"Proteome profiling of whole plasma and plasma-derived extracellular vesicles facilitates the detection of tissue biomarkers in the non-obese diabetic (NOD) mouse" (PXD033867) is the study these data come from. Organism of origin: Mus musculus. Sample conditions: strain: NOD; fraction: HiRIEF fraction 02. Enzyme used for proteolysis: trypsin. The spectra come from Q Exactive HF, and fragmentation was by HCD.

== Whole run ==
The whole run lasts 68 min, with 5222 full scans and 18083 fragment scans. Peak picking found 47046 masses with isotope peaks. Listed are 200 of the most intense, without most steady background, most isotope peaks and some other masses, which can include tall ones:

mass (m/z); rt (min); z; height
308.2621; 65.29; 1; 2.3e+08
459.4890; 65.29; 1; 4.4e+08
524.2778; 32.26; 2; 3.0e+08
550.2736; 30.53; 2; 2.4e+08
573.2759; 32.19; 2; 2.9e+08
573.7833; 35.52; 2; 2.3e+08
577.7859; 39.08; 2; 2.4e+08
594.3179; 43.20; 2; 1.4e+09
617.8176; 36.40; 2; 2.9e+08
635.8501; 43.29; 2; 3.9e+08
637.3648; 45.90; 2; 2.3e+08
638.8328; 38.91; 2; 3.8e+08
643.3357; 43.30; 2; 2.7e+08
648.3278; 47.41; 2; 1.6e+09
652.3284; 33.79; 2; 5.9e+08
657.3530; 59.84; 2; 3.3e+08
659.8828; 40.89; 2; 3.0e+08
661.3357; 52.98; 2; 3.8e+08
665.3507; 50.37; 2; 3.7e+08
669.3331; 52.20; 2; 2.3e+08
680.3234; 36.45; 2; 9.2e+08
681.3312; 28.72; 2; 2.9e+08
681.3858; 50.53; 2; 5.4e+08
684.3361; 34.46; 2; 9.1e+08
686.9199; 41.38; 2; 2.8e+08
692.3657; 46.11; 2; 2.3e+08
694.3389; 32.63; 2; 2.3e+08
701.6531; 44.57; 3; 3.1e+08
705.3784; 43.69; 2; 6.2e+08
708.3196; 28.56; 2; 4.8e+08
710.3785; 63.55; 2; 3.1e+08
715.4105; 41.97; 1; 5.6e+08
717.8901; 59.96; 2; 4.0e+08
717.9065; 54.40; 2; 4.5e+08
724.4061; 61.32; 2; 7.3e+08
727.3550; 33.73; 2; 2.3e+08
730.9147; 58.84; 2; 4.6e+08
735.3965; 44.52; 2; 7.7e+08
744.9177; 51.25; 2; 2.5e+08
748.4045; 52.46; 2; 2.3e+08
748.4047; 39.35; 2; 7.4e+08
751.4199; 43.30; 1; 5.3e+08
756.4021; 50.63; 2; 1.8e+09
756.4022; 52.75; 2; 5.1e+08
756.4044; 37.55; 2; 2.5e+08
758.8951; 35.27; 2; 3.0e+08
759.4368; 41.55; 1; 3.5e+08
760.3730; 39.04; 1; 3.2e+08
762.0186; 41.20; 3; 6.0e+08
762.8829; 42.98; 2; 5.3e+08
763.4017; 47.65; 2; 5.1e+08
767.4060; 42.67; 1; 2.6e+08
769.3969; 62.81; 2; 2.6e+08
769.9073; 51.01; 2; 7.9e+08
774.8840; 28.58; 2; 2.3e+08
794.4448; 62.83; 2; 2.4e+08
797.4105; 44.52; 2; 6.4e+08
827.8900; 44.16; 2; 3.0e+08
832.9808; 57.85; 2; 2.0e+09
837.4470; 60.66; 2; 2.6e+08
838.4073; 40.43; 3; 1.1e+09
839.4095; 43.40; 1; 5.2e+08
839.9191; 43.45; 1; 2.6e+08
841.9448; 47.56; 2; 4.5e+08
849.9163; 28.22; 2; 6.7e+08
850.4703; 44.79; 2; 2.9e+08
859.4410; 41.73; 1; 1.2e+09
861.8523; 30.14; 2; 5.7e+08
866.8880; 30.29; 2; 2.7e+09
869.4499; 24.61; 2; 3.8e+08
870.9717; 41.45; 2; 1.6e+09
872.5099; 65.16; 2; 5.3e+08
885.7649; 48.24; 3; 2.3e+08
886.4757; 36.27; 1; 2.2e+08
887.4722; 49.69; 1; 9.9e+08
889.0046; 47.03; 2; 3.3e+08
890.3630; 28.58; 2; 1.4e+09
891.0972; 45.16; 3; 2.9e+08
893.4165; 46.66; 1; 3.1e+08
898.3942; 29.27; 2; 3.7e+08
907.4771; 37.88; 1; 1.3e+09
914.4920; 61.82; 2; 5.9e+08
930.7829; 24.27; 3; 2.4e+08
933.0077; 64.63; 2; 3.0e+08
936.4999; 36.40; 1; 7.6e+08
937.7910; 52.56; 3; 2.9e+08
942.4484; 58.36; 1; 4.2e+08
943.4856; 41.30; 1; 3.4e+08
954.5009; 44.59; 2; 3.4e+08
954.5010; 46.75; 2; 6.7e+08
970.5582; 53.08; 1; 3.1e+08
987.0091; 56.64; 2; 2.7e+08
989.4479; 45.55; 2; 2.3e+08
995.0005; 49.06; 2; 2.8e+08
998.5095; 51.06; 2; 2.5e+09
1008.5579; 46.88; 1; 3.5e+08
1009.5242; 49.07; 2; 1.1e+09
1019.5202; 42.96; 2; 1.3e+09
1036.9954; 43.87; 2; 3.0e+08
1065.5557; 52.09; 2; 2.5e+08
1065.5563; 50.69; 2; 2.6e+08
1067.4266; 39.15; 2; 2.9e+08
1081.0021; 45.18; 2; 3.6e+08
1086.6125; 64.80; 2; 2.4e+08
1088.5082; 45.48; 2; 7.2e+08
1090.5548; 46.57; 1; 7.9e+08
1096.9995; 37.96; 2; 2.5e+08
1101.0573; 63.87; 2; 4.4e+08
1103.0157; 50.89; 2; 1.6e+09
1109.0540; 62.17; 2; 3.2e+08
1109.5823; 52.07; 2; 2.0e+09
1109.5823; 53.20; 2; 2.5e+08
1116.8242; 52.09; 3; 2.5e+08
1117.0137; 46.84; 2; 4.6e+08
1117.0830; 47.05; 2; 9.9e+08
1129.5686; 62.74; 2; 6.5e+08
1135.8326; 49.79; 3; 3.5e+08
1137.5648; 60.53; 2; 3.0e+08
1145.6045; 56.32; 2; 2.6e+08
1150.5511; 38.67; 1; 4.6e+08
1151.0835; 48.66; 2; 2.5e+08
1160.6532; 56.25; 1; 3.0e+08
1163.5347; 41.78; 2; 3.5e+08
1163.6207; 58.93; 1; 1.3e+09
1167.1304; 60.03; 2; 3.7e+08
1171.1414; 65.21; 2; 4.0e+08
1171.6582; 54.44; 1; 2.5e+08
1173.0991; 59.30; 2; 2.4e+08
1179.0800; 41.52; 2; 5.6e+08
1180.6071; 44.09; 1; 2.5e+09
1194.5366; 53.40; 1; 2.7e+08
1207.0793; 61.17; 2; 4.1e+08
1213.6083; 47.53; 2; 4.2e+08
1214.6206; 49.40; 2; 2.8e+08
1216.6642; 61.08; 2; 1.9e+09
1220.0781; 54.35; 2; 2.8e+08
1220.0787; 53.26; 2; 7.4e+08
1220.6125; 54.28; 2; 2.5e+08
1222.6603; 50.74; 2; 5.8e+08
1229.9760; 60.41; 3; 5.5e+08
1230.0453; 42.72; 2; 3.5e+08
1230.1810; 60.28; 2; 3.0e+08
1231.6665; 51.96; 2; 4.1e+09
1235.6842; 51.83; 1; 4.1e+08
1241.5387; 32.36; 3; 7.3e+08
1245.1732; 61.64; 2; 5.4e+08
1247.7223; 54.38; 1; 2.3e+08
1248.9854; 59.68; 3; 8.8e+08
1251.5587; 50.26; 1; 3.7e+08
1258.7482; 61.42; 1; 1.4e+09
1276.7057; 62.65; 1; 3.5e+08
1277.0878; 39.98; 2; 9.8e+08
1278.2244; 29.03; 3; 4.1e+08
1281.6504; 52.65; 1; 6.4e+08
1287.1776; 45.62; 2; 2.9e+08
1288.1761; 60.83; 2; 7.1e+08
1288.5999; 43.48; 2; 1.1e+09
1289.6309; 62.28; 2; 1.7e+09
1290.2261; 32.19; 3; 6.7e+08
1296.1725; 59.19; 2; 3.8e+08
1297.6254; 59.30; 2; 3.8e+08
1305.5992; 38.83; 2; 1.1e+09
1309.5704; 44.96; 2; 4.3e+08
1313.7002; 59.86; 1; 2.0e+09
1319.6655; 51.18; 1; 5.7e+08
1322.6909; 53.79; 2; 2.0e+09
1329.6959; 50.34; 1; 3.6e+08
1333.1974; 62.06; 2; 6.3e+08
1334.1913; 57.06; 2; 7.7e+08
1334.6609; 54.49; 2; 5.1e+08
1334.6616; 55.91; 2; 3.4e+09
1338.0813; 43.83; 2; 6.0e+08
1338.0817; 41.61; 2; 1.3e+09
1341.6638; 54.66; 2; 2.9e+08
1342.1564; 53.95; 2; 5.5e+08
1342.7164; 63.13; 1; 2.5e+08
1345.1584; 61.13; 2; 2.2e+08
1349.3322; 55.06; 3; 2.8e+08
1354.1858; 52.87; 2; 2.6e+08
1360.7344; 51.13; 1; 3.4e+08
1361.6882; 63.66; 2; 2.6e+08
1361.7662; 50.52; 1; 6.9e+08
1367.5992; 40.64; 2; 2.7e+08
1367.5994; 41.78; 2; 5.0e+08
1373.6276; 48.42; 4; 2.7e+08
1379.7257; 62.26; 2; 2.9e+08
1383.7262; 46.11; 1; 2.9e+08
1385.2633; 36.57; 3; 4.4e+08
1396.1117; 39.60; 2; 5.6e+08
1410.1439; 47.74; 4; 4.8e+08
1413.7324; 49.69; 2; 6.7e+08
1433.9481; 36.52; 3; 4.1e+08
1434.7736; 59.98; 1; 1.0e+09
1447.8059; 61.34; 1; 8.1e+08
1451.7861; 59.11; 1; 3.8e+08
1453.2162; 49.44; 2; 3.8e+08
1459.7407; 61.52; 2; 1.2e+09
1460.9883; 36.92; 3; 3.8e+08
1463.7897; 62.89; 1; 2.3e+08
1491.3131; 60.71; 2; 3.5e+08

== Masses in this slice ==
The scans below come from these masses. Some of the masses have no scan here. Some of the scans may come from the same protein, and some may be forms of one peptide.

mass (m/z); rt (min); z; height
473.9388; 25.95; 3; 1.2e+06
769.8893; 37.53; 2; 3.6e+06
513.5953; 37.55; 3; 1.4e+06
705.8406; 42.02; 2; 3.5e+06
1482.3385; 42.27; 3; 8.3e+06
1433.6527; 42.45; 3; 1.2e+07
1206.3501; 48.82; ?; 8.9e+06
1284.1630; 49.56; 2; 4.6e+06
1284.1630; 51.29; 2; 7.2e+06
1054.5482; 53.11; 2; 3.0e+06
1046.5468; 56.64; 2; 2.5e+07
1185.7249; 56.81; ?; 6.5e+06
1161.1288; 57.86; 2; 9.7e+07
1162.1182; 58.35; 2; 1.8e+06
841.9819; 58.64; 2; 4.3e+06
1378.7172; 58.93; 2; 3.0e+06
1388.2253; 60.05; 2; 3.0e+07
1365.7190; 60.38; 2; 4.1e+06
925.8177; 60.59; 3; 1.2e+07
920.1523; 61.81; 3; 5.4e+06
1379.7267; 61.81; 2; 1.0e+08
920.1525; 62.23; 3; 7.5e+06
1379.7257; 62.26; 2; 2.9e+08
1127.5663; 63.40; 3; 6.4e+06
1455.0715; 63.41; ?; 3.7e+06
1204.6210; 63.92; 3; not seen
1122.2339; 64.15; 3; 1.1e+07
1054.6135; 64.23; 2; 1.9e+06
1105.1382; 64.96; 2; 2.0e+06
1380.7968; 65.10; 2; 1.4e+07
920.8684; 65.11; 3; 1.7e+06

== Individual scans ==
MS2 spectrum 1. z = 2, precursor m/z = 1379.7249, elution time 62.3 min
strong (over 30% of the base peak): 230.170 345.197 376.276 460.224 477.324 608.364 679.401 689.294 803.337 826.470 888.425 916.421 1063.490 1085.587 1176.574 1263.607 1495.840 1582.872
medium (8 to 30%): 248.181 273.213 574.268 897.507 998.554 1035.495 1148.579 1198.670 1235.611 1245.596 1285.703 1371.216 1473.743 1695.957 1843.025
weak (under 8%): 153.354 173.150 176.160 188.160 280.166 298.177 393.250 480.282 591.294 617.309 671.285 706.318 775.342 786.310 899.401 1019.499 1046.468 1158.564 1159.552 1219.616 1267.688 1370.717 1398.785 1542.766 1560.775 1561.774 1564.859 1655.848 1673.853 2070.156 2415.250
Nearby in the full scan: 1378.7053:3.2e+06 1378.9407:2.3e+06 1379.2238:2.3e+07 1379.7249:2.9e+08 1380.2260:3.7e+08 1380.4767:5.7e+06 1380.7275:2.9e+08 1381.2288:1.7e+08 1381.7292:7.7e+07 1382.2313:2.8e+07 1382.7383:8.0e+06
Best hit: [+229.1629]-N[+0.9840]DNDNIFLSPLSISTAFAMTK[+229.1629]
Match probability: 99%
Ions assigned: 376.276 = y1, 477.324 = y2, 608.364 = y3, 679.401 = y4, 826.470 = y5, 897.507 = y6, 998.554 = y7, 1085.587 = y8, 1198.670 = y9, 1285.703 = y10, 1398.785 = y11, 1495.840 = y12, 1582.872 = y13, 1695.957 = y14, 1843.025 = y15, 2070.156 = y17, 345.197 = b1, 460.224 = b2, 574.268 = b3, 689.294 = b4, 803.337 = b5, 916.421 = b6, 1063.490 = b7, 1176.574 = b8, 1263.607 = b9, 1473.743 = b11, 1560.775 = b12, 1673.853 = b13, 1267.688 = y10-18, 1564.859 = y13-18, 671.285 = b4-18, 786.310 = b5-17, 899.401 = b6-17, 1046.468 = b7-17, 1158.564 = b8-18, 1159.552 = b8-17, 1245.596 = b9-18, 1542.766 = b12-18, 1655.848 = b13-18, 775.342 = a5, 888.425 = a6, 1035.495 = a7, 1148.579 = a8, 1235.611 = a9, 1370.717 = precursor-18^2, 1371.216 = precursor-17^2, 280.166 = int. LSP-18, 298.177 = int. LSP, 230.170 = whole tag, 1561.774 = b12 M+1

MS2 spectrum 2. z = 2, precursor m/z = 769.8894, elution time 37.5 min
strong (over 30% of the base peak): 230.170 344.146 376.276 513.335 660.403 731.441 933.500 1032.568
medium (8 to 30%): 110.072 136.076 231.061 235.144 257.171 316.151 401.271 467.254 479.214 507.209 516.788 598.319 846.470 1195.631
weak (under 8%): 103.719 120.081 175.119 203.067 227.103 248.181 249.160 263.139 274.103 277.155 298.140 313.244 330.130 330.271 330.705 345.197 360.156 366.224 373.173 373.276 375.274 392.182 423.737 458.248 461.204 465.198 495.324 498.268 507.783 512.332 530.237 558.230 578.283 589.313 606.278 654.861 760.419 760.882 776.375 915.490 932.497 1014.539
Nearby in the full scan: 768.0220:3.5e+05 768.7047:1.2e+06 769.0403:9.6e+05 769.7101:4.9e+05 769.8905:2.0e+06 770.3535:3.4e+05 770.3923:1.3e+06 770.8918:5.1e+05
Best hit: DDLYVSDAFHK[+229.1629]
Match probability: 99%
Ions assigned: 376.276 = y1, 513.335 = y2, 660.403 = y3, 731.441 = y4, 846.470 = y5, 423.737 = y5^2, 933.500 = y6, 467.254 = y6^2, 1032.568 = y7, 516.788 = y7^2, 1195.631 = y8, 598.319 = y8^2, 654.861 = y9^2, 231.061 = b2, 344.146 = b3, 507.209 = b4, 606.278 = b5, 495.324 = y2-18, 915.490 = y6-18, 458.248 = y6-18^2, 507.783 = y7-18^2, 589.313 = y8-18^2, 203.067 = a2, 316.151 = a3, 479.214 = a4, 578.283 = a5, 760.882 = precursor-18^2, 235.144 = int. YV-28, 249.160 = int. LY-28, 263.139 = int. YV, 274.103 = int. SDA, 277.155 = int. LY, 373.173 = int. VSDA, 392.182 = int. DLY, 465.198 = int. YVSD, 110.072 = imm(H), 120.081 = imm(F), 136.076 = imm(Y), 230.170 = whole tag

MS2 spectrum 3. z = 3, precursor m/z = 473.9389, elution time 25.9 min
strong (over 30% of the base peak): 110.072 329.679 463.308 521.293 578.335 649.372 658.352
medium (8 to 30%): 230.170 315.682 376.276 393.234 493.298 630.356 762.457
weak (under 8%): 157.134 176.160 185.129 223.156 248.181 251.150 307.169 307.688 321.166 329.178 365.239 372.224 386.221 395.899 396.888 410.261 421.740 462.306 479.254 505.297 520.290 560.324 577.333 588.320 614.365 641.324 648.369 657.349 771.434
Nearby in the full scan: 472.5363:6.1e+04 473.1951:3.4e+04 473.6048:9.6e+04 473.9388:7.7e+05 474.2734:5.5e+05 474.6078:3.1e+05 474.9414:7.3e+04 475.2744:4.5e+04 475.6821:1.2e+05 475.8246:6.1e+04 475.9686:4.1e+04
Best hit: [+229.1629]-YQHLADSK[+229.1629]
Match probability: 99%
Ions assigned: 376.276 = y1, 463.308 = y2, 578.335 = y3, 649.372 = y4, 762.457 = y5, 393.234 = b1, 521.293 = b2, 658.352 = b3, 329.679 = b3^2, 771.434 = b4, 386.221 = b4^2, 421.740 = b5^2, 479.254 = b6^2, 223.156 = y2-18^2, 560.324 = y3-18, 641.324 = b3-17, 321.166 = b3-17^2, 365.239 = a1, 493.298 = a2, 630.356 = a3, 157.134 = int. LA-28, 185.129 = int. LA, 251.150 = int. HL, 110.072 = imm(H), 230.170 = whole tag

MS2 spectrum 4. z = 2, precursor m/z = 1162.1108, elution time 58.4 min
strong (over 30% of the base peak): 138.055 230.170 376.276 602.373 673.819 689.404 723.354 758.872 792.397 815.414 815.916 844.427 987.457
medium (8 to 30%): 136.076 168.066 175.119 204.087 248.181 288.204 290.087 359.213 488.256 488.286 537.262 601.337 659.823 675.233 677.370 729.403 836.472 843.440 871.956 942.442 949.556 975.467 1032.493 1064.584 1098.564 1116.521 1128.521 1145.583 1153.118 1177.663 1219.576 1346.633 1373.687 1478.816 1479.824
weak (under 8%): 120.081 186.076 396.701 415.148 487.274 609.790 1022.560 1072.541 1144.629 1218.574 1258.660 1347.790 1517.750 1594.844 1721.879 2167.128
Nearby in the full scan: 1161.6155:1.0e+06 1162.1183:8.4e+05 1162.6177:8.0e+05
Best hit: [+229.1629]-EQ[+0.9840]LQDMGLIDLFSPEK[+229.1629] picked at isotope +1
Match probability: 90%
Ions assigned: 376.276 = y1, 602.373 = y3, 689.404 = y4, 836.472 = y5, 949.556 = y6, 1064.584 = y7, 1177.663 = y8, 1478.816 = y11, 359.213 = b1, 488.256 = b2, 601.337 = b3, 729.403 = b4, 844.427 = b5, 975.467 = b6, 1032.493 = b7, 1145.583 = b8, 1258.660 = b9, 1373.687 = b10, 1153.118 = precursor-17^2, 120.081 = imm(F), 230.170 = whole tag, 1479.824 = y11 M+1

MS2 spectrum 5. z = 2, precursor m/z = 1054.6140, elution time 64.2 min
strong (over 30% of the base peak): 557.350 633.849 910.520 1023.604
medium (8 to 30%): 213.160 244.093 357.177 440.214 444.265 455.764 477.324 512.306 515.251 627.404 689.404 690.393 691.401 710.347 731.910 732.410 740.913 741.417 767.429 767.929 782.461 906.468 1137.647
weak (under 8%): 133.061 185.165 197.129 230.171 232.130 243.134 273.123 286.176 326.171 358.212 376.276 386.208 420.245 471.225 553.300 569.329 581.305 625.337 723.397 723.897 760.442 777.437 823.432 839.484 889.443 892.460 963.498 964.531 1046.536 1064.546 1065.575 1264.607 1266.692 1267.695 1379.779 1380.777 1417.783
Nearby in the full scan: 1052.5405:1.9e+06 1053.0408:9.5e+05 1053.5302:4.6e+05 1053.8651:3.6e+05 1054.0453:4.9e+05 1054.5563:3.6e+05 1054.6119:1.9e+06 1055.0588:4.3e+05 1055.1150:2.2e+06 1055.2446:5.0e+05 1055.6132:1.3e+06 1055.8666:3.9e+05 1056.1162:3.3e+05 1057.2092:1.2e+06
Best hit: [+229.1629]-DVIPQGAINELTALVLVN
Match probability: 99%
Ions assigned: 133.061 = y1, 232.130 = y2, 444.265 = b2, 557.350 = b3, 782.461 = b5, 839.484 = b6, 910.520 = b7, 1023.604 = b8, 1137.647 = b9, 1266.692 = b10, 1379.779 = b11, 286.176 = int. LTA, 357.177 = int. INE, 581.305 = int. PQGAIN, 230.171 = whole tag, 1267.695 = b10 M+1, 1380.777 = b11 M+1

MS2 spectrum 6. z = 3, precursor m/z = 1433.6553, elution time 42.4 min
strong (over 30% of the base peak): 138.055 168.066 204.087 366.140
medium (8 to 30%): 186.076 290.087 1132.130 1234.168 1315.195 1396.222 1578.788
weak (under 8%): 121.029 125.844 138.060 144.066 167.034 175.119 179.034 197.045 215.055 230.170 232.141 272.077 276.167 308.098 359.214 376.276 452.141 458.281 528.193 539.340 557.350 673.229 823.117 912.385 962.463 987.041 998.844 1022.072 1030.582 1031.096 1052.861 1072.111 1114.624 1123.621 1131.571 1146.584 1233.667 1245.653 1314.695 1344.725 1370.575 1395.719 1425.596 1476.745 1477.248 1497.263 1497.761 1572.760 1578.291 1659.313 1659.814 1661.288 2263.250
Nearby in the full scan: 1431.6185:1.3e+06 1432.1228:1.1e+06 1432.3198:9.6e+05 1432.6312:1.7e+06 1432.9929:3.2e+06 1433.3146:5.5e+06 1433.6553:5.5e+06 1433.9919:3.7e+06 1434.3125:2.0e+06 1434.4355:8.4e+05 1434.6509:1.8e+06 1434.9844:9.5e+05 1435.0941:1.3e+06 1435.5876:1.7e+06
Best hit: none found

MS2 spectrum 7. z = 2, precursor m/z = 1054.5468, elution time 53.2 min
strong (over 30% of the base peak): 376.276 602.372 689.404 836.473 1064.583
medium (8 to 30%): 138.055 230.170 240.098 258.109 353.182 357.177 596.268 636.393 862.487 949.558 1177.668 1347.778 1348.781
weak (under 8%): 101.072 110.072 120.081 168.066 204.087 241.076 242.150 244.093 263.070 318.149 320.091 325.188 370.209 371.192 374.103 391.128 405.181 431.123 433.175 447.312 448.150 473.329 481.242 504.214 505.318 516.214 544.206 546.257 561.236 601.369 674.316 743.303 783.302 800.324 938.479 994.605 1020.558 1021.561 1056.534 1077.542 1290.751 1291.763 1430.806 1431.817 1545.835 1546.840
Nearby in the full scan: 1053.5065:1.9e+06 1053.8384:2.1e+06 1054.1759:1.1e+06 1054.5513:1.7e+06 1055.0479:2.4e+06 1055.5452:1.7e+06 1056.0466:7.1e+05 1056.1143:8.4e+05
Best hit: EQLQDM[+15.9949]GLIDLFSPEK[+229.1629]
Match probability: 99%
Ions assigned: 376.276 = y1, 505.318 = y2, 602.372 = y3, 689.404 = y4, 836.473 = y5, 949.558 = y6, 1064.583 = y7, 1177.668 = y8, 1290.751 = y9, 1347.778 = y10, 258.109 = b2, 371.192 = b3, 1430.806 = y11-64, 1545.835 = y12-64, 240.098 = b2-18, 353.182 = b3-18, 481.242 = b4-18, 596.268 = b5-18, 743.303 = b6-18, 800.324 = b7-18, 242.150 = int. QL, 244.093 = int. QD, 263.070 = int. DM[+15.9949], 318.149 = int. M[+15.9949]GL, 320.091 = int. DM[+15.9949]G, 357.177 = int. LQD, 370.209 = int. QLQ, 391.128 = int. QDM[+15.9949], 433.175 = int. DM[+15.9949]GL, 448.150 = int. QDM[+15.9949]G, 504.214 = int. LQDM[+15.9949], 101.072 = imm(Q), 120.081 = imm(F), 230.170 = whole tag, 1291.763 = y9 M+1, 1348.781 = y10 M+1, 1431.817 = y11-64 M+1, 1546.840 = y12-64 M+1

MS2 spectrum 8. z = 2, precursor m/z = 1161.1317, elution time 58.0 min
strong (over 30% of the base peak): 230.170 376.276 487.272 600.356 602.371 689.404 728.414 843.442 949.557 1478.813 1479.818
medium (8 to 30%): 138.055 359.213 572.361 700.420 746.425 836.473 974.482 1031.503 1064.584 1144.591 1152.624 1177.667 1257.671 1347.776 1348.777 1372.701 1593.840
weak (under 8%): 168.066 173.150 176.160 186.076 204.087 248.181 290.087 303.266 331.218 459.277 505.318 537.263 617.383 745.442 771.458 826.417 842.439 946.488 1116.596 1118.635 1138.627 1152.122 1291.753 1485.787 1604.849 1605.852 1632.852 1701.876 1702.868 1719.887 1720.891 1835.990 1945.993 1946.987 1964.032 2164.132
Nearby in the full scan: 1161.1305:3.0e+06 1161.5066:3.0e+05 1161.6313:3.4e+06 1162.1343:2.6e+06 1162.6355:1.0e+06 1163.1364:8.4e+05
Against scan 7, the neutral mass is about 213.17 Da heavier. Shared peaks include that scan's y2, y3, y4, y5, y6, y7, y8 and y10.
Best hit: [+229.1629]-EQLQDMGLIDLFSPEK[+229.1629]
Match probability: 99%
Ions assigned: 376.276 = y1, 505.318 = y2, 602.371 = y3, 689.404 = y4, 836.473 = y5, 949.557 = y6, 1064.584 = y7, 1177.667 = y8, 1347.776 = y10, 1478.813 = y11, 1593.840 = y12, 359.213 = b1, 487.272 = b2, 600.356 = b3, 728.414 = b4, 843.442 = b5, 974.482 = b6, 1031.503 = b7, 1144.591 = b8, 1257.671 = b9, 1372.701 = b10, 1485.787 = b11, 1632.852 = b12, 1719.887 = b13, 1945.993 = b15, 826.417 = b5-17, 1701.876 = b13-18, 1702.868 = b13-17, 331.218 = a1, 459.277 = a2, 572.361 = a3, 700.420 = a4, 946.488 = a6, 1116.596 = a8, 1604.849 = a12, 1152.122 = precursor-18^2, 1152.624 = precursor-17^2, 230.170 = whole tag, 1348.777 = y10 M+1, 1479.818 = y11 M+1, 1605.852 = a12 M+1, 1720.891 = b13 M+1, 1946.987 = b15 M+1

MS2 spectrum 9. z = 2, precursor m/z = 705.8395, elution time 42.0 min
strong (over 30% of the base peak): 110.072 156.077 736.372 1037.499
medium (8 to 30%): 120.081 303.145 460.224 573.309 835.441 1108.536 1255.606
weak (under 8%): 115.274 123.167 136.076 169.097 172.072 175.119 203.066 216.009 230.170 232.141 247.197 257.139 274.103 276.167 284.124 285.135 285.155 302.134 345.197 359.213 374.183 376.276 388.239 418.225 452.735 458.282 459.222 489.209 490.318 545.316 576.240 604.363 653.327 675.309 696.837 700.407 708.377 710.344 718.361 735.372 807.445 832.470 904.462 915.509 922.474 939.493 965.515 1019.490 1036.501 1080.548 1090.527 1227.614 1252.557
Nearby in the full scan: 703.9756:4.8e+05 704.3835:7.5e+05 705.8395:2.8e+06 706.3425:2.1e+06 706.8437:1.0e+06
Best hit: [+229.1629]-DDLYVSDAFH
Match probability: 99%
Ions assigned: 156.077 = y1, 303.145 = y2, 374.183 = y3, 489.209 = y4, 576.240 = y5, 675.309 = y6, 345.197 = b1, 460.224 = b2, 573.309 = b3, 736.372 = b4, 835.441 = b5, 922.474 = b6, 1037.499 = b7, 1108.536 = b8, 1255.606 = b9, 285.135 = y2-18, 718.361 = b4-18, 904.462 = b6-18, 1019.490 = b7-18, 1090.527 = b8-18, 545.316 = a3, 708.377 = a4, 807.445 = a5, 1080.548 = a8, 1227.614 = a9, 696.837 = precursor-18^2, 203.066 = int. SD, 274.103 = int. SDA, 284.124 = int. VSD-18, 302.134 = int. VSD, 110.072 = imm(H), 120.081 = imm(F), 136.076 = imm(Y), 230.170 = whole tag

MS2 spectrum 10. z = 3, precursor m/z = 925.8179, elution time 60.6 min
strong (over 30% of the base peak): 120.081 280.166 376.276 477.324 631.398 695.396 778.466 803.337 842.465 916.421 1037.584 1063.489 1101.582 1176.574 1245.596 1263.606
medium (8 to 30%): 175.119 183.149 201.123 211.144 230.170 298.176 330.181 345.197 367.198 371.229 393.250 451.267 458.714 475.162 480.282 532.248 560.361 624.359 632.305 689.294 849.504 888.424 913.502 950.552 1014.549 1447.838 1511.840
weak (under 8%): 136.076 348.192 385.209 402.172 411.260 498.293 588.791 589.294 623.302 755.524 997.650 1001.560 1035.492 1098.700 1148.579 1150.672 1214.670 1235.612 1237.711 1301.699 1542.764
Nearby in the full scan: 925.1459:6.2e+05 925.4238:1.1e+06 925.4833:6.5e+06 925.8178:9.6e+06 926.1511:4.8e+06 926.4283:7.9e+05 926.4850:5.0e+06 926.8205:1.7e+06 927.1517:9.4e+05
Best hit: [+229.1629]-N[+0.9840]DNDNIFLSPLSISTAFAM[+15.9949]TK[+229.1629] picked at isotope +1
Match probability: 90%
Ions assigned: 376.276 = y1, 477.324 = y2, 624.359 = y3, 695.396 = y4, 842.465 = y5, 913.502 = y6, 1014.549 = y7, 1101.582 = y8, 1214.670 = y9, 1301.699 = y10, 1511.840 = y12, 345.197 = b1, 689.294 = b4, 803.337 = b5, 916.421 = b6, 1063.489 = b7, 1176.574 = b8, 1263.606 = b9, 560.361 = y3-64, 631.398 = y4-64, 778.466 = y5-64, 849.504 = y6-64, 950.552 = y7-64, 1037.584 = y8-64, 1150.672 = y9-64, 1447.838 = y12-64, 1245.596 = b9-18, 1542.764 = b12-18, 888.424 = a6, 1035.492 = a7, 1148.579 = a8, 1235.612 = a9, 183.149 = int. PL-28, 201.123 = int. LS, 211.144 = int. PL, 280.166 = int. LSP-18, 298.176 = int. LSP, 330.181 = int. FLS-18, 348.192 = int. FLS, 385.209 = int. SPLS, 411.260 = int. LSPL, 498.293 = int. PLSIS, 120.081 = imm(F), 230.170 = whole tag

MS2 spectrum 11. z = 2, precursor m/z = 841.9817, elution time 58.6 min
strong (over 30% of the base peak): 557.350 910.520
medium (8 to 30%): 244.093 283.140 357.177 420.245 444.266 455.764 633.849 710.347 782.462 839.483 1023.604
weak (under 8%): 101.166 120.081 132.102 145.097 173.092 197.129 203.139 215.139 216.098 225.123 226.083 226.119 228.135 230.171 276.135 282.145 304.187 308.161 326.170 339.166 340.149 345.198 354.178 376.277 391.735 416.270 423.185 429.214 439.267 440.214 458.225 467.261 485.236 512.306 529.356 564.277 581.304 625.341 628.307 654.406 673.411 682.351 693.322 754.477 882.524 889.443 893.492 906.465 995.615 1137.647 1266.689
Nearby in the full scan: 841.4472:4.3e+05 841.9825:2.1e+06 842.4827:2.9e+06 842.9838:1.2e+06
Against scan 5, the neutral mass is about 425.26 Da lighter. Recurring here: scan 5's b2, b3, b5, b6, b7, b8, b9 and b10.
Best hit: [+229.1629]-DVIPQGAINELTAL
Match probability: 99%
Ions assigned: 132.102 = y1, 203.139 = y2, 304.187 = y3, 345.198 = b1, 444.266 = b2, 557.350 = b3, 654.406 = b4, 782.462 = b5, 839.483 = b6, 910.520 = b7, 1023.604 = b8, 1137.647 = b9, 1266.689 = b10, 893.492 = b7-17, 416.270 = a2, 529.356 = a3, 882.524 = a7, 995.615 = a8, 145.097 = int. TA-28, 173.092 = int. TA, 197.129 = int. LT-18, 215.139 = int. LT, 216.098 = int. NE-28, 226.083 = int. NE-18, 226.119 = int. PQ, 228.135 = int. IN, 244.093 = int. NE, 283.140 = int. PQG, 339.166 = int. INE-18, 354.178 = int. PQGA, 357.177 = int. INE, 458.225 = int. NELT, 467.261 = int. PQGAI, 581.304 = int. PQGAIN, 230.171 = whole tag

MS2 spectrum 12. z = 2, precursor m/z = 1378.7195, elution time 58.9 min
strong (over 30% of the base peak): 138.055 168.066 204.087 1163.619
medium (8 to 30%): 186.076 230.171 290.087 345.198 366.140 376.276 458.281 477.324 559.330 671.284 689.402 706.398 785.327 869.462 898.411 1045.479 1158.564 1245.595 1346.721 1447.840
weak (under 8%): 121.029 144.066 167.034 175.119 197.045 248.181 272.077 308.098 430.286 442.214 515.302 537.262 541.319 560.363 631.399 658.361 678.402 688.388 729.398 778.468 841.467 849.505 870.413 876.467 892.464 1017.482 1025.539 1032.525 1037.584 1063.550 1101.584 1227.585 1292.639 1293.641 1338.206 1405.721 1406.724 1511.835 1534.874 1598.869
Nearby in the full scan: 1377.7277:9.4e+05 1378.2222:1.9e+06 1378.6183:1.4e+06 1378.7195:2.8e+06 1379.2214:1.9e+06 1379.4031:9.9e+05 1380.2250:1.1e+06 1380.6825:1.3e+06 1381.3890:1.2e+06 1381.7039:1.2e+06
Best hit: [+229.1629]-N[-17.0265]DNDNIFLSPLSISTAFAM[+15.9949]TK[+229.1629]
Match probability: 55%
Lower-ranked matches: [+229.1629]-NDN[-17.0265]DNIFLSPLSISTAFAM[+15.9949]TK[+229.1629] 15%
Ions assigned (top candidate): 376.276 = y1, 477.324 = y2, 1101.584 = y8, 1511.835 = y12, 1598.869 = y13, 442.214 = b2, 671.284 = b4, 785.327 = b5, 898.411 = b6, 1045.479 = b7, 1158.564 = b8, 1245.595 = b9, 560.363 = y3-64, 631.399 = y4-64, 778.468 = y5-64, 849.505 = y6-64, 1037.584 = y8-64, 1447.840 = y12-64, 1534.874 = y13-64, 1227.585 = b9-18, 870.413 = a6, 1017.482 = a7, 1346.721 = precursor-64^2, 230.171 = whole tag

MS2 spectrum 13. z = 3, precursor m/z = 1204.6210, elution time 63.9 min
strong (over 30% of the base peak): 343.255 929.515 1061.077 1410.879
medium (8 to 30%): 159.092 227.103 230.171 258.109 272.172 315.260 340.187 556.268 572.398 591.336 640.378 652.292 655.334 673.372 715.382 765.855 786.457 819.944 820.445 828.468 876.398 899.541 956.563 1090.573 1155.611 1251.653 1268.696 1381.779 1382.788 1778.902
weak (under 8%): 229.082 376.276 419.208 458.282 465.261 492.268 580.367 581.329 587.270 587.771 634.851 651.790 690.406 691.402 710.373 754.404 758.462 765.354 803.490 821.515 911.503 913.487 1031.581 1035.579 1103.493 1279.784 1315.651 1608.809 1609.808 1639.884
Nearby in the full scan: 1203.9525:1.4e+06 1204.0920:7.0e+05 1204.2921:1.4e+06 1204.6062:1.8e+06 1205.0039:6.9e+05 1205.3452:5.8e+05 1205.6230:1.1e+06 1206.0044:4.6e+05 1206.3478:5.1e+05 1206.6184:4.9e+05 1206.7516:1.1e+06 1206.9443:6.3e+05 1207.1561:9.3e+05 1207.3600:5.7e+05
Best hit: [+229.1629]-VEQELTPELLQEWLDELSETMLVVHM[+15.9949]PR picked at isotope +2
Match probability: 90%
Ions assigned: 272.172 = y2, 419.208 = y3, 556.268 = y4, 655.334 = y5, 754.404 = y6, 1315.651 = y11, 458.282 = b2, 715.382 = b4, 828.468 = b5, 929.515 = b6, 1155.611 = b8, 1268.696 = b9, 1381.779 = b10, 492.268 = y4-64, 591.336 = y5-64, 690.406 = y6-64, 803.490 = y7-64, 1035.579 = y9-64, 1251.653 = y11-64, 1608.809 = y14-64, 911.503 = b6-18, 340.187 = int. PEL, 581.329 = int. PELLQ, 710.373 = int. PELLQE, 159.092 = imm(W), 230.171 = whole tag, 1382.788 = b10 M+1, 1609.808 = y14-64 M+1

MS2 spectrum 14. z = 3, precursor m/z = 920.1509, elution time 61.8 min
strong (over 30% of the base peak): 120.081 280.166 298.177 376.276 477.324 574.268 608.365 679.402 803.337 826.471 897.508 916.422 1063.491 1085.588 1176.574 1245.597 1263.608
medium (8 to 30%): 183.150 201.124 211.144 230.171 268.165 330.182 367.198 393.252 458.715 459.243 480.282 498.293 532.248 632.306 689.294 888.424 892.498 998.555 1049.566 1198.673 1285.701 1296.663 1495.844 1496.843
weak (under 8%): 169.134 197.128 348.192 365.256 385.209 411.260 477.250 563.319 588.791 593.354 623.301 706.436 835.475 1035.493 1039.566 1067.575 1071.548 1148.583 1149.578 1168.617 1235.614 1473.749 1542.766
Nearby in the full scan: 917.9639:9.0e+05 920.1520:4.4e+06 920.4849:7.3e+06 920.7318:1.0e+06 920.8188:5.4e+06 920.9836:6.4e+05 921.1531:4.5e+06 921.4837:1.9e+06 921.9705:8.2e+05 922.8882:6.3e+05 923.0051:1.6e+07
The same neutral mass as scan 1, at another charge and at about the same time. A modification may sit on another residue here, which would move the fragments between the two sites. Shared peaks include that scan's y4, y5, y6, y7, y8, y9, y10 and y12.
Best hit: [+229.1629]-NDN[+0.9840]DNIFLSPLSISTAFAMTK[+229.1629]
Match probability: 90%
Lower-ranked matches: [+229.1629]-N[+0.9840]DNDNIFLSPLSISTAFAMTK[+229.1629] 5%
Ions assigned (top candidate): 376.276 = y1, 477.324 = y2, 608.365 = y3, 679.402 = y4, 826.471 = y5, 897.508 = y6, 998.555 = y7, 1085.588 = y8, 1198.673 = y9, 1285.701 = y10, 1495.844 = y12, 459.243 = b2, 574.268 = b3, 689.294 = b4, 803.337 = b5, 916.422 = b6, 1063.491 = b7, 1176.574 = b8, 1263.608 = b9, 1473.749 = b11, 1067.575 = y8-18, 1245.597 = b9-18, 1542.766 = b12-18, 888.424 = a6, 1035.493 = a7, 1148.583 = a8, 1235.614 = a9, 183.150 = int. PL-28, 201.124 = int. LS, 211.144 = int. PL, 280.166 = int. LSP-18, 298.177 = int. LSP, 330.182 = int. FLS-18, 348.192 = int. FLS, 385.209 = int. SPLS, 411.260 = int. LSPL, 498.293 = int. PLSIS, 120.081 = imm(F), 230.171 = whole tag, 1149.578 = a8 M+1, 1496.843 = y12 M+1

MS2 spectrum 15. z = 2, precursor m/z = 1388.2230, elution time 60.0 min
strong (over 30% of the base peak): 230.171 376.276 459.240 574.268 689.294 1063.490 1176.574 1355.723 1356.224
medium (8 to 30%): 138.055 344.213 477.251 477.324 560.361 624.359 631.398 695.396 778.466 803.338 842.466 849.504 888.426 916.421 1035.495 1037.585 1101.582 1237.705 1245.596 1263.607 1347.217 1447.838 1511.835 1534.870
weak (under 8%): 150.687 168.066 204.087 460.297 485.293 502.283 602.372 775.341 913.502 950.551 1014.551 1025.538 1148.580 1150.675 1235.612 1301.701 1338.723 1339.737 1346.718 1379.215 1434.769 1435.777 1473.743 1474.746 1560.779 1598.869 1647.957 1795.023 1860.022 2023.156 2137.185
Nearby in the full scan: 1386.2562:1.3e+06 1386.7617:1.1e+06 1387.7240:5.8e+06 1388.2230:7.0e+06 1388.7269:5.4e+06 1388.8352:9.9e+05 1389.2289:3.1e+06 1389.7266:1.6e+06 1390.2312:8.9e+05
Best hit: [+229.1629]-NDN[+0.9840]DNIFLSPLSISTAFAM[+15.9949]TK[+229.1629] picked at isotope +1
Match probability: 90%
Ions assigned: 376.276 = y1, 477.324 = y2, 624.359 = y3, 695.396 = y4, 842.466 = y5, 913.502 = y6, 1014.551 = y7, 1101.582 = y8, 1301.701 = y10, 1511.835 = y12, 1598.869 = y13, 344.213 = b1, 459.240 = b2, 574.268 = b3, 689.294 = b4, 803.338 = b5, 916.421 = b6, 1063.490 = b7, 1176.574 = b8, 1263.607 = b9, 1473.743 = b11, 1560.779 = b12, 460.297 = y2-17, 560.361 = y3-64, 631.398 = y4-64, 778.466 = y5-64, 849.504 = y6-64, 950.551 = y7-64, 1037.585 = y8-64, 1150.675 = y9-64, 1237.705 = y10-64, 1447.838 = y12-64, 1534.870 = y13-64, 1647.957 = y14-64, 1795.023 = y15-64, 2137.185 = y18-64, 1245.596 = b9-18, 775.341 = a5, 888.426 = a6, 1035.495 = a7, 1148.580 = a8, 1235.612 = a9, 1355.723 = precursor-64^2, 1379.215 = precursor-17^2, 230.171 = whole tag, 1356.224 = precursor-64^2 M+1, 1474.746 = b11 M+1

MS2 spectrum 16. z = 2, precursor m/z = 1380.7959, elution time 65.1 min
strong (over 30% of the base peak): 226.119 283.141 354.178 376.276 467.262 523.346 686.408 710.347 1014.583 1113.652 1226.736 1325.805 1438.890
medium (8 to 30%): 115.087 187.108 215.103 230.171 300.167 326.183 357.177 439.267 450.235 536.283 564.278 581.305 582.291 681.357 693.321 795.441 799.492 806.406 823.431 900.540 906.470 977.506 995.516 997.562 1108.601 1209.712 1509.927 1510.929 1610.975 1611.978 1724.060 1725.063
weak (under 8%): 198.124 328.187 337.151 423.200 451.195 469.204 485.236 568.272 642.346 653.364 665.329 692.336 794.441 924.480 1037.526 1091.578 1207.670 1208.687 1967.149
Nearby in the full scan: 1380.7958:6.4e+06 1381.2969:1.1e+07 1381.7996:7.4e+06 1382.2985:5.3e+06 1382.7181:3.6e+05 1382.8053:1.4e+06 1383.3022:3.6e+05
Best hit: DVIPQGAINELTALVLVNTIYFK[+229.1629]
Match probability: 99%
Ions assigned: 376.276 = y1, 523.346 = y2, 686.408 = y3, 799.492 = y4, 900.540 = y5, 1014.583 = y6, 1113.652 = y7, 1226.736 = y8, 1325.805 = y9, 1438.890 = y10, 1509.927 = y11, 1610.975 = y12, 1724.060 = y13, 1967.149 = y15, 215.103 = b2, 328.187 = b3, 681.357 = b7, 794.441 = b8, 1037.526 = b10, 997.562 = y6-17, 1209.712 = y8-17, 1208.687 = y20-17^2, 187.108 = a2, 653.364 = a7, 198.124 = int. PQ-28, 226.119 = int. PQ, 283.141 = int. PQG, 354.178 = int. PQGA, 357.177 = int. INE, 467.262 = int. PQGAI, 581.305 = int. PQGAIN, 230.171 = whole tag, 1510.929 = y11 M+1, 1611.978 = y12 M+1, 1725.063 = y13 M+1

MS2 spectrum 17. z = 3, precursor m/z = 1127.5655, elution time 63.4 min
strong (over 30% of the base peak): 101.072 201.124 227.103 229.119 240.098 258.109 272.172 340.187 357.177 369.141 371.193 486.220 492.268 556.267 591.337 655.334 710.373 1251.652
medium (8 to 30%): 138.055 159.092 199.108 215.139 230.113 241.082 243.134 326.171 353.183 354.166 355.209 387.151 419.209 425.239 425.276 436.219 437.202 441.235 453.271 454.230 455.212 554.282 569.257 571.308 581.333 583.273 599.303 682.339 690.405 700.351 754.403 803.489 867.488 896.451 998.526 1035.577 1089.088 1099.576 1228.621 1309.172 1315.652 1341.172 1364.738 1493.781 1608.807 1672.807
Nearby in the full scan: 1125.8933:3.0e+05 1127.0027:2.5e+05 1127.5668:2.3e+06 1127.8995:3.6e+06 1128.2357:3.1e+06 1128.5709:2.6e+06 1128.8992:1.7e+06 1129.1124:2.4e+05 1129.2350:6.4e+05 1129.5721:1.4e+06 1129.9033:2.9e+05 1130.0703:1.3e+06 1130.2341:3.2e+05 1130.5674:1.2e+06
Best hit: VEQELTPELLQEWLDELSETMLVVHM[+15.9949]PR
Match probability: 98%
Ions assigned: 272.172 = y2, 419.209 = y3, 556.267 = y4, 655.334 = y5, 754.403 = y6, 867.488 = y7, 998.526 = y8, 1099.576 = y9, 1228.621 = y10, 1315.652 = y11, 1672.807 = y14, 1341.172 = y22^2, 229.119 = b2, 357.177 = b3, 486.220 = b4, 599.303 = b5, 700.351 = b6, 355.209 = y3-64, 492.268 = y4-64, 591.337 = y5-64, 690.405 = y6-64, 803.489 = y7-64, 1035.577 = y9-64, 1251.652 = y11-64, 1364.738 = y12-64, 1493.781 = y13-64, 1608.807 = y14-64, 1309.172 = y22-64^2, 682.339 = b6-18, 201.124 = a2, 571.308 = a5, 340.187 = int. PEL, 353.183 = int. QEL-18, 369.141 = int. EQE-18, 371.193 = int. QEL, 387.151 = int. EQE, 441.235 = int. ELTP, 453.271 = int. PELL, 581.333 = int. PELLQ, 710.373 = int. PELLQE, 101.072 = imm(Q), 159.092 = imm(W)

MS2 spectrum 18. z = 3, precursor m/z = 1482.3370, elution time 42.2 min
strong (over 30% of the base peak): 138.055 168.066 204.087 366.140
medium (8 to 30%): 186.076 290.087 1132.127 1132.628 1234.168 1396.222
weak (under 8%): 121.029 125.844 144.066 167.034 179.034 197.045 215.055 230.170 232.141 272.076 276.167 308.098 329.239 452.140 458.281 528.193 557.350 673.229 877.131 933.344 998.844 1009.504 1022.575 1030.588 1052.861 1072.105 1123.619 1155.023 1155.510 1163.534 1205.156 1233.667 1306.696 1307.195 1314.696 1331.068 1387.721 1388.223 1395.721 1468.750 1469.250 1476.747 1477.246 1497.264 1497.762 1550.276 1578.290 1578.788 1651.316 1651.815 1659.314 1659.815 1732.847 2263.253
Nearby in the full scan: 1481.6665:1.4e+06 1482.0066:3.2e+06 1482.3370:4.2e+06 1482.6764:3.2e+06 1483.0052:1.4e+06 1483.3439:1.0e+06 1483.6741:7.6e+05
Best hit: unassigned

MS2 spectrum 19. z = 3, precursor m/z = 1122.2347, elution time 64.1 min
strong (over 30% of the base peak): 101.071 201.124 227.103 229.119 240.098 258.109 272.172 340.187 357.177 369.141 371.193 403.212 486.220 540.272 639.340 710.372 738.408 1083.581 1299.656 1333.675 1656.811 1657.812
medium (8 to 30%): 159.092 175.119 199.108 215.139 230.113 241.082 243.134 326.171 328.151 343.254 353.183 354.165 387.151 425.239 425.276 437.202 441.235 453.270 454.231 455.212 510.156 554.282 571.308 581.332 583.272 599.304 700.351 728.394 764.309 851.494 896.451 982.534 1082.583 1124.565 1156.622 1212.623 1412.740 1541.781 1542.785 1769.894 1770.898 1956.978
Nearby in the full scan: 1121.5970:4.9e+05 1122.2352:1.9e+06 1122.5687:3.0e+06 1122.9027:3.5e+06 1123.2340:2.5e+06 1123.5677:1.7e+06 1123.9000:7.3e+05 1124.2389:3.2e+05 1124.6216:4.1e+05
Against scan 17, this peptide measures about 15.99 Da lighter. The peaks in common include that scan's b2, b3, b4, b5, b6 and y2. Moved by the same mass: scan 17's y3 to 403.212, y4 to 540.272, y5 to 639.340, y6 to 738.408, y7 to 851.494.
Best hit: VEQELTPELLQEWLDELSETMLVVHMPR
Match probability: 99%
Ions assigned: 175.119 = y1, 272.172 = y2, 403.212 = y3, 540.272 = y4, 639.340 = y5, 738.408 = y6, 851.494 = y7, 982.534 = y8, 1083.581 = y9, 1212.623 = y10, 1299.656 = y11, 1412.740 = y12, 1541.781 = y13, 1656.811 = y14, 1769.894 = y15, 229.119 = b2, 357.177 = b3, 486.220 = b4, 599.304 = b5, 700.351 = b6, 201.124 = a2, 571.308 = a5, 199.108 = int. TP, 215.139 = int. LT, 227.103 = int. PE, 230.113 = int. EQ-28, 240.098 = int. EQ-18, 243.134 = int. EL, 258.109 = int. EQ, 328.151 = int. TPE, 340.187 = int. PEL, 353.183 = int. QEL-18, 369.141 = int. EQE-18, 371.193 = int. QEL, 387.151 = int. EQE, 441.235 = int. ELTP, 453.270 = int. PELL, 581.332 = int. PELLQ, 710.372 = int. PELLQE, 101.071 = imm(Q), 159.092 = imm(W), 1542.785 = y13 M+1, 1657.812 = y14 M+1, 1770.898 = y15 M+1

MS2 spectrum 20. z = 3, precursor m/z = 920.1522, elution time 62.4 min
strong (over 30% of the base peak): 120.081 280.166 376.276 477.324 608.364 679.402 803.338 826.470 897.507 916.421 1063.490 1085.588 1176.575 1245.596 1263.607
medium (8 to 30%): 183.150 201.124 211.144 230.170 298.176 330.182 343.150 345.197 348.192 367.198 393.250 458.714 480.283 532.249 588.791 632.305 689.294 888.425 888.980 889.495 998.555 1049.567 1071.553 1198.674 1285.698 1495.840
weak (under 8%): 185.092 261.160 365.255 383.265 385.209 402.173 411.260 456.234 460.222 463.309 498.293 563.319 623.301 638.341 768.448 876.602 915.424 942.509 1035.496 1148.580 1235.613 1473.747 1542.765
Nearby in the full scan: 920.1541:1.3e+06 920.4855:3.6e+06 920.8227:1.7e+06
Same neutral mass as scan 1, in a different charge state and at about the same time. Shared peaks include that scan's y4, y5, y6, y7, y8, y9, y10 and y12.
Best hit: [+229.1629]-N[+0.9840]DNDNIFLSPLSISTAFAMTK[+229.1629]
Match probability: 98%
Ions assigned: 376.276 = y1, 477.324 = y2, 608.364 = y3, 679.402 = y4, 826.470 = y5, 897.507 = y6, 998.555 = y7, 1085.588 = y8, 1198.674 = y9, 1285.698 = y10, 1495.840 = y12, 345.197 = b1, 460.222 = b2, 689.294 = b4, 803.338 = b5, 916.421 = b6, 1063.490 = b7, 1176.575 = b8, 1263.607 = b9, 1473.747 = b11, 1245.596 = b9-18, 1542.765 = b12-18, 888.425 = a6, 1035.496 = a7, 1148.580 = a8, 1235.613 = a9, 183.150 = int. PL-28, 185.092 = int. SP, 201.124 = int. LS, 211.144 = int. PL, 261.160 = int. IF, 280.166 = int. LSP-18, 298.176 = int. LSP, 330.182 = int. FLS-18, 348.192 = int. FLS, 385.209 = int. SPLS, 411.260 = int. LSPL, 498.293 = int. PLSIS, 120.081 = imm(F), 230.170 = whole tag

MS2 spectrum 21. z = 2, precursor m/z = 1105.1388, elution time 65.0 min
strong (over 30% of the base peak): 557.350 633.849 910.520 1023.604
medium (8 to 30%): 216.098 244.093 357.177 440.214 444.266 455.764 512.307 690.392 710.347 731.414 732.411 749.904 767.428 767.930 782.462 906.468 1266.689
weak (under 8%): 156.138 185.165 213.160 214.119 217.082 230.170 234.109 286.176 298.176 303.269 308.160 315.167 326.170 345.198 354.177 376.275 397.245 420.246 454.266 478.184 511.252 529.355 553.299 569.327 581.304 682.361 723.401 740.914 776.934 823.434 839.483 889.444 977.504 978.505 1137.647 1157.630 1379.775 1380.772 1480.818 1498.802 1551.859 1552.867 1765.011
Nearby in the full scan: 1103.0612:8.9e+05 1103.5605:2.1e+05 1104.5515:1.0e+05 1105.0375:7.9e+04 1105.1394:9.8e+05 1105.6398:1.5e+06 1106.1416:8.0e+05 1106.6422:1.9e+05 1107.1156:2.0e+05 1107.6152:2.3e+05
Compared with scan 5, this peptide measures about 101.05 Da heavier. Shared peaks include that scan's b3, b5, b6, b7, b8, b9, b10 and b11. Moved by the same mass: that scan's y1 to 234.109 (y2 here).
Best hit: [+229.1629]-DVIPQGAINELTALVLVNT
Match probability: 99%
Ions assigned: 234.109 = y2, 345.198 = b1, 444.266 = b2, 557.350 = b3, 782.462 = b5, 839.483 = b6, 910.520 = b7, 1023.604 = b8, 1137.647 = b9, 1266.689 = b10, 1379.775 = b11, 1480.818 = b12, 1551.859 = b13, 216.098 = y2-18, 217.082 = y2-17, 315.167 = y3-18, 529.355 = a3, 185.165 = int. VI-28, 213.160 = int. VI, 214.119 = int. VN, 244.093 = int. NE, 286.176 = int. LTA, 354.177 = int. PQGA, 357.177 = int. INE, 581.304 = int. PQGAIN, 230.170 = whole tag, 1380.772 = b11 M+1, 1552.867 = b13 M+1

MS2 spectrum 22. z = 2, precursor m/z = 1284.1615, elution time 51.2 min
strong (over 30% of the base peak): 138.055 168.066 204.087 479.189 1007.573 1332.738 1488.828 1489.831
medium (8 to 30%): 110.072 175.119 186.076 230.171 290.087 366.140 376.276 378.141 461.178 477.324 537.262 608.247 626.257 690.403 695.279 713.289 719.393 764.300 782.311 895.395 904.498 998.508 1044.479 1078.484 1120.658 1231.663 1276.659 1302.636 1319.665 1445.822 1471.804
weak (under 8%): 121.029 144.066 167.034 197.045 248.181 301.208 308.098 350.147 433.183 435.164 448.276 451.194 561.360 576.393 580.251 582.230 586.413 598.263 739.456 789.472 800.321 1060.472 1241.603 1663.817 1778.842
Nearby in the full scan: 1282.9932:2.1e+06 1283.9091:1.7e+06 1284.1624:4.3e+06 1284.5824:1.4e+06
Best hit: [+229.1629]-AFLEVN[+0.9840]EEGSEAAASTSVVITGR
Match probability: 90%
Ions assigned: 175.119 = y1, 1663.817 = y17, 1778.842 = y18, 301.208 = b1, 448.276 = b2, 561.360 = b3, 690.403 = b4, 789.472 = b5, 904.498 = b6, 230.171 = whole tag

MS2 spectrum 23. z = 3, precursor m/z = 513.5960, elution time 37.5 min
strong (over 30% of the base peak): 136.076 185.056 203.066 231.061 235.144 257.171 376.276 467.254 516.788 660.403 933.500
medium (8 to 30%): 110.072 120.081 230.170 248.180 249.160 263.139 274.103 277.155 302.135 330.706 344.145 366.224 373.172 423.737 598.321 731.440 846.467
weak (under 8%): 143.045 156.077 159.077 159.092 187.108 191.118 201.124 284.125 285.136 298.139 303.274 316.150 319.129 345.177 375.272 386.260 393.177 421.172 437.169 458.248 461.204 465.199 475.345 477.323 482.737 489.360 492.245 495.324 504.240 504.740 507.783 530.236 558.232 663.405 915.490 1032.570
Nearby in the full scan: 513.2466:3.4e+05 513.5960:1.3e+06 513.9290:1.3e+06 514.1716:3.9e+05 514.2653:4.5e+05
Same neutral mass as scan 2, at another charge and at about the same time. Shared peaks include that scan's y4, y5, y5^2, y6, y6^2, y7, y7^2 and y8^2.
Best hit: DDLYVSDAFHK[+229.1629]
Match probability: 99%
Ions assigned: 376.276 = y1, 257.171 = y2^2, 660.403 = y3, 330.706 = y3^2, 731.440 = y4, 366.224 = y4^2, 846.467 = y5, 423.737 = y5^2, 933.500 = y6, 467.254 = y6^2, 1032.570 = y7, 516.788 = y7^2, 598.321 = y8^2, 231.061 = b2, 344.145 = b3, 495.324 = y2-18, 915.490 = y6-18, 458.248 = y6-18^2, 507.783 = y7-18^2, 203.066 = a2, 316.150 = a3, 187.108 = int. VS, 235.144 = int. YV-28, 249.160 = int. LY-28, 263.139 = int. YV, 274.103 = int. SDA, 277.155 = int. LY, 284.125 = int. VSD-18, 285.136 = int. FH, 302.135 = int. VSD, 373.172 = int. VSDA, 421.172 = int. SDAF, 465.199 = int. YVSD, 110.072 = imm(H), 120.081 = imm(F), 136.076 = imm(Y), 230.170 = whole tag

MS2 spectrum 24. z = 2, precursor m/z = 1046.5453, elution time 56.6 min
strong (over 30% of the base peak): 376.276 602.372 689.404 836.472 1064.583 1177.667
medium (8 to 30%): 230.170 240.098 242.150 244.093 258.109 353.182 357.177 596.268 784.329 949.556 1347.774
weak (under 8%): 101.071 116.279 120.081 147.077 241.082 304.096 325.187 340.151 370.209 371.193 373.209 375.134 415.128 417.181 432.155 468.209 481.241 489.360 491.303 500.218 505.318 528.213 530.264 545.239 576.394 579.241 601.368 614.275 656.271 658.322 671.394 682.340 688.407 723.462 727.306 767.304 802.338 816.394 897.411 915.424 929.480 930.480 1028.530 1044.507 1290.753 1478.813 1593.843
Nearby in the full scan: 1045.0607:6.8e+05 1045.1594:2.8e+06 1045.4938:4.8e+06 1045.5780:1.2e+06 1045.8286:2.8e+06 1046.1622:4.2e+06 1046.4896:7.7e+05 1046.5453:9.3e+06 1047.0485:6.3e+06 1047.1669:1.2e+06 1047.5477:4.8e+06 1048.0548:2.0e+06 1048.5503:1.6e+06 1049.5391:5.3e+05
Relative to scan 8, this peptide measures about 229.17 Da lighter. Recurring here: scan 8's y4, y5, y6, y7, y8, y10, y11 and y12. Shifted by that mass: that scan's b3 to 371.193, b5 to 614.275, b7 to 802.338, b8 to 915.424.
Best hit: EQLQDMGLIDLFSPEK[+229.1629]
Match probability: 99%
Ions assigned: 376.276 = y1, 505.318 = y2, 602.372 = y3, 689.404 = y4, 836.472 = y5, 949.556 = y6, 1064.583 = y7, 1177.667 = y8, 1290.753 = y9, 1347.774 = y10, 1478.813 = y11, 1593.843 = y12, 258.109 = b2, 371.193 = b3, 614.275 = b5, 802.338 = b7, 915.424 = b8, 671.394 = y4-18, 240.098 = b2-18, 241.082 = b2-17, 353.182 = b3-18, 481.241 = b4-18, 596.268 = b5-18, 727.306 = b6-18, 784.329 = b7-18, 897.411 = b8-18, 242.150 = int. QL, 244.093 = int. QD, 304.096 = int. DMG, 357.177 = int. LQD, 370.209 = int. QLQ, 375.134 = int. QDM, 417.181 = int. DMGL, 432.155 = int. QDMG, 101.071 = imm(Q), 120.081 = imm(F), 230.170 = whole tag

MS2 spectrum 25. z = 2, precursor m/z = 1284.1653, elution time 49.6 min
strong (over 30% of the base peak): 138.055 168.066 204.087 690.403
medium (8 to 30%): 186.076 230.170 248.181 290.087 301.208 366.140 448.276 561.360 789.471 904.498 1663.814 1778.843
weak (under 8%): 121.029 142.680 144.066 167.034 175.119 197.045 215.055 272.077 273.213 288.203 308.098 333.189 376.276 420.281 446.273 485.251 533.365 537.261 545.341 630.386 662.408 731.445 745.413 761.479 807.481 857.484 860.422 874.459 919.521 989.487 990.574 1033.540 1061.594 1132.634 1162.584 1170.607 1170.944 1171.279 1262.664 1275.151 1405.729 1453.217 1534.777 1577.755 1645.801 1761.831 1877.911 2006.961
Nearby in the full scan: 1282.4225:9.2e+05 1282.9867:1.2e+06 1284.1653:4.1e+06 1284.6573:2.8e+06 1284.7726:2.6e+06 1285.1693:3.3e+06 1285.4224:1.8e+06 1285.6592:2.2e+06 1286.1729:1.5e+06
The same precursor as scan 22, but 2 min earlier. Shared peaks include scan 22's b2, b3, b4, b5, b6, y1, y17 and y18.
Best hit: [+229.1629]-AFLEVN[+0.9840]EEGSEAAASTSVVITGR
Match probability: 90%
Ions assigned: 175.119 = y1, 333.189 = y3, 446.273 = y4, 545.341 = y5, 731.445 = y7, 919.521 = y9, 1061.594 = y11, 1132.634 = y12, 1405.729 = y15, 1534.777 = y16, 1663.814 = y17, 1778.843 = y18, 1877.911 = y19, 2006.961 = y20, 301.208 = b1, 448.276 = b2, 561.360 = b3, 690.403 = b4, 789.471 = b5, 904.498 = b6, 1033.540 = b7, 1162.584 = b8, 1577.755 = b13, 1645.801 = y17-18, 273.213 = a1, 420.281 = a2, 533.365 = a3, 662.408 = a4, 761.479 = a5, 1275.151 = precursor-18^2, 230.170 = whole tag

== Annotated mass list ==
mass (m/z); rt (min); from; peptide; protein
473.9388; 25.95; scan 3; [+229.1629]-YQHLADSK[+229.1629]; Serpinc1
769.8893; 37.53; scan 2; DDLYVSDAFHK[+229.1629]; Serpinc1
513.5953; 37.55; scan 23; DDLYVSDAFHK[+229.1629]; Serpinc1
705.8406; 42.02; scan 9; [+229.1629]-DDLYVSDAFH; Serpinc1
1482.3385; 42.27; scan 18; no label; -
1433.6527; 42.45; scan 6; no label; -
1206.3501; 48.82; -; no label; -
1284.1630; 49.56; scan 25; [+229.1629]-AFLEVN[+0.9840]EEGSEAAASTSVVITGR; Serpinc1
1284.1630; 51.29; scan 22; [+229.1629]-AFLEVN[+0.9840]EEGSEAAASTSVVITGR; Serpinc1
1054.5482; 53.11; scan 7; EQLQDM[+15.9949]GLIDLFSPEK[+229.1629]; Serpinc1
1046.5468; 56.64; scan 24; EQLQDMGLIDLFSPEK[+229.1629]; Serpinc1
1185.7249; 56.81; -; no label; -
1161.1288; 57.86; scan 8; [+229.1629]-EQLQDMGLIDLFSPEK[+229.1629]; Serpinc1
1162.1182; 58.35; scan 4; [+229.1629]-EQ[+0.9840]LQDMGLIDLFSPEK[+229.1629] picked at isotope +1; Serpinc1
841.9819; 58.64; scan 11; [+229.1629]-DVIPQGAINELTAL; Serpinc1
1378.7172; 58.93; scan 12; [+229.1629]-N[-17.0265]DNDNIFLSPLSISTAFAM[+15.9949]TK[+229.1629] (uncertain); Serpinc1, if the peptide is right
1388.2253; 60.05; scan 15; [+229.1629]-NDN[+0.9840]DNIFLSPLSISTAFAM[+15.9949]TK[+229.1629] picked at isotope +1; Serpinc1
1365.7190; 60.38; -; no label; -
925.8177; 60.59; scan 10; [+229.1629]-N[+0.9840]DNDNIFLSPLSISTAFAM[+15.9949]TK[+229.1629] picked at isotope +1; Serpinc1
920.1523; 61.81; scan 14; [+229.1629]-NDN[+0.9840]DNIFLSPLSISTAFAMTK[+229.1629] (site uncertain); Serpinc1
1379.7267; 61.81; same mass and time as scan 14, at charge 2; [+229.1629]-NDN[+0.9840]DNIFLSPLSISTAFAMTK[+229.1629] (site uncertain); Serpinc1
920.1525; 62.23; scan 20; [+229.1629]-N[+0.9840]DNDNIFLSPLSISTAFAMTK[+229.1629]; Serpinc1
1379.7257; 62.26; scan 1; [+229.1629]-N[+0.9840]DNDNIFLSPLSISTAFAMTK[+229.1629]; Serpinc1
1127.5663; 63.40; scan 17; VEQELTPELLQEWLDELSETMLVVHM[+15.9949]PR; Serpinc1
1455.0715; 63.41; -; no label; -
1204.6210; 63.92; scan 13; [+229.1629]-VEQELTPELLQEWLDELSETMLVVHM[+15.9949]PR picked at isotope +2; Serpinc1
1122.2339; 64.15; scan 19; VEQELTPELLQEWLDELSETMLVVHMPR; Serpinc1
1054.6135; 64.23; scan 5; [+229.1629]-DVIPQGAINELTALVLVN; Serpinc1
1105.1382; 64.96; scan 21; [+229.1629]-DVIPQGAINELTALVLVNT; Serpinc1
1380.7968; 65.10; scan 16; DVIPQGAINELTALVLVNTIYFK[+229.1629]; Serpinc1
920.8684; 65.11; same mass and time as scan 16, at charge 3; DVIPQGAINELTALVLVNTIYFK[+229.1629]; Serpinc1

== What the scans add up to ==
- Scans 1, 2, 3, 4, 5, 7, 8, 9, 10, 11, 13, 14, 15, 16, 17, 19, 20, 21, 22, 23, 24 and 25: 11 peptides of Antithrombin-III (Serpinc1, P32261). These scans cover residues 96-124, 233-255, 328-355, 366-381 and 393-426 of its 465 residues. Scan 12 may belong here too.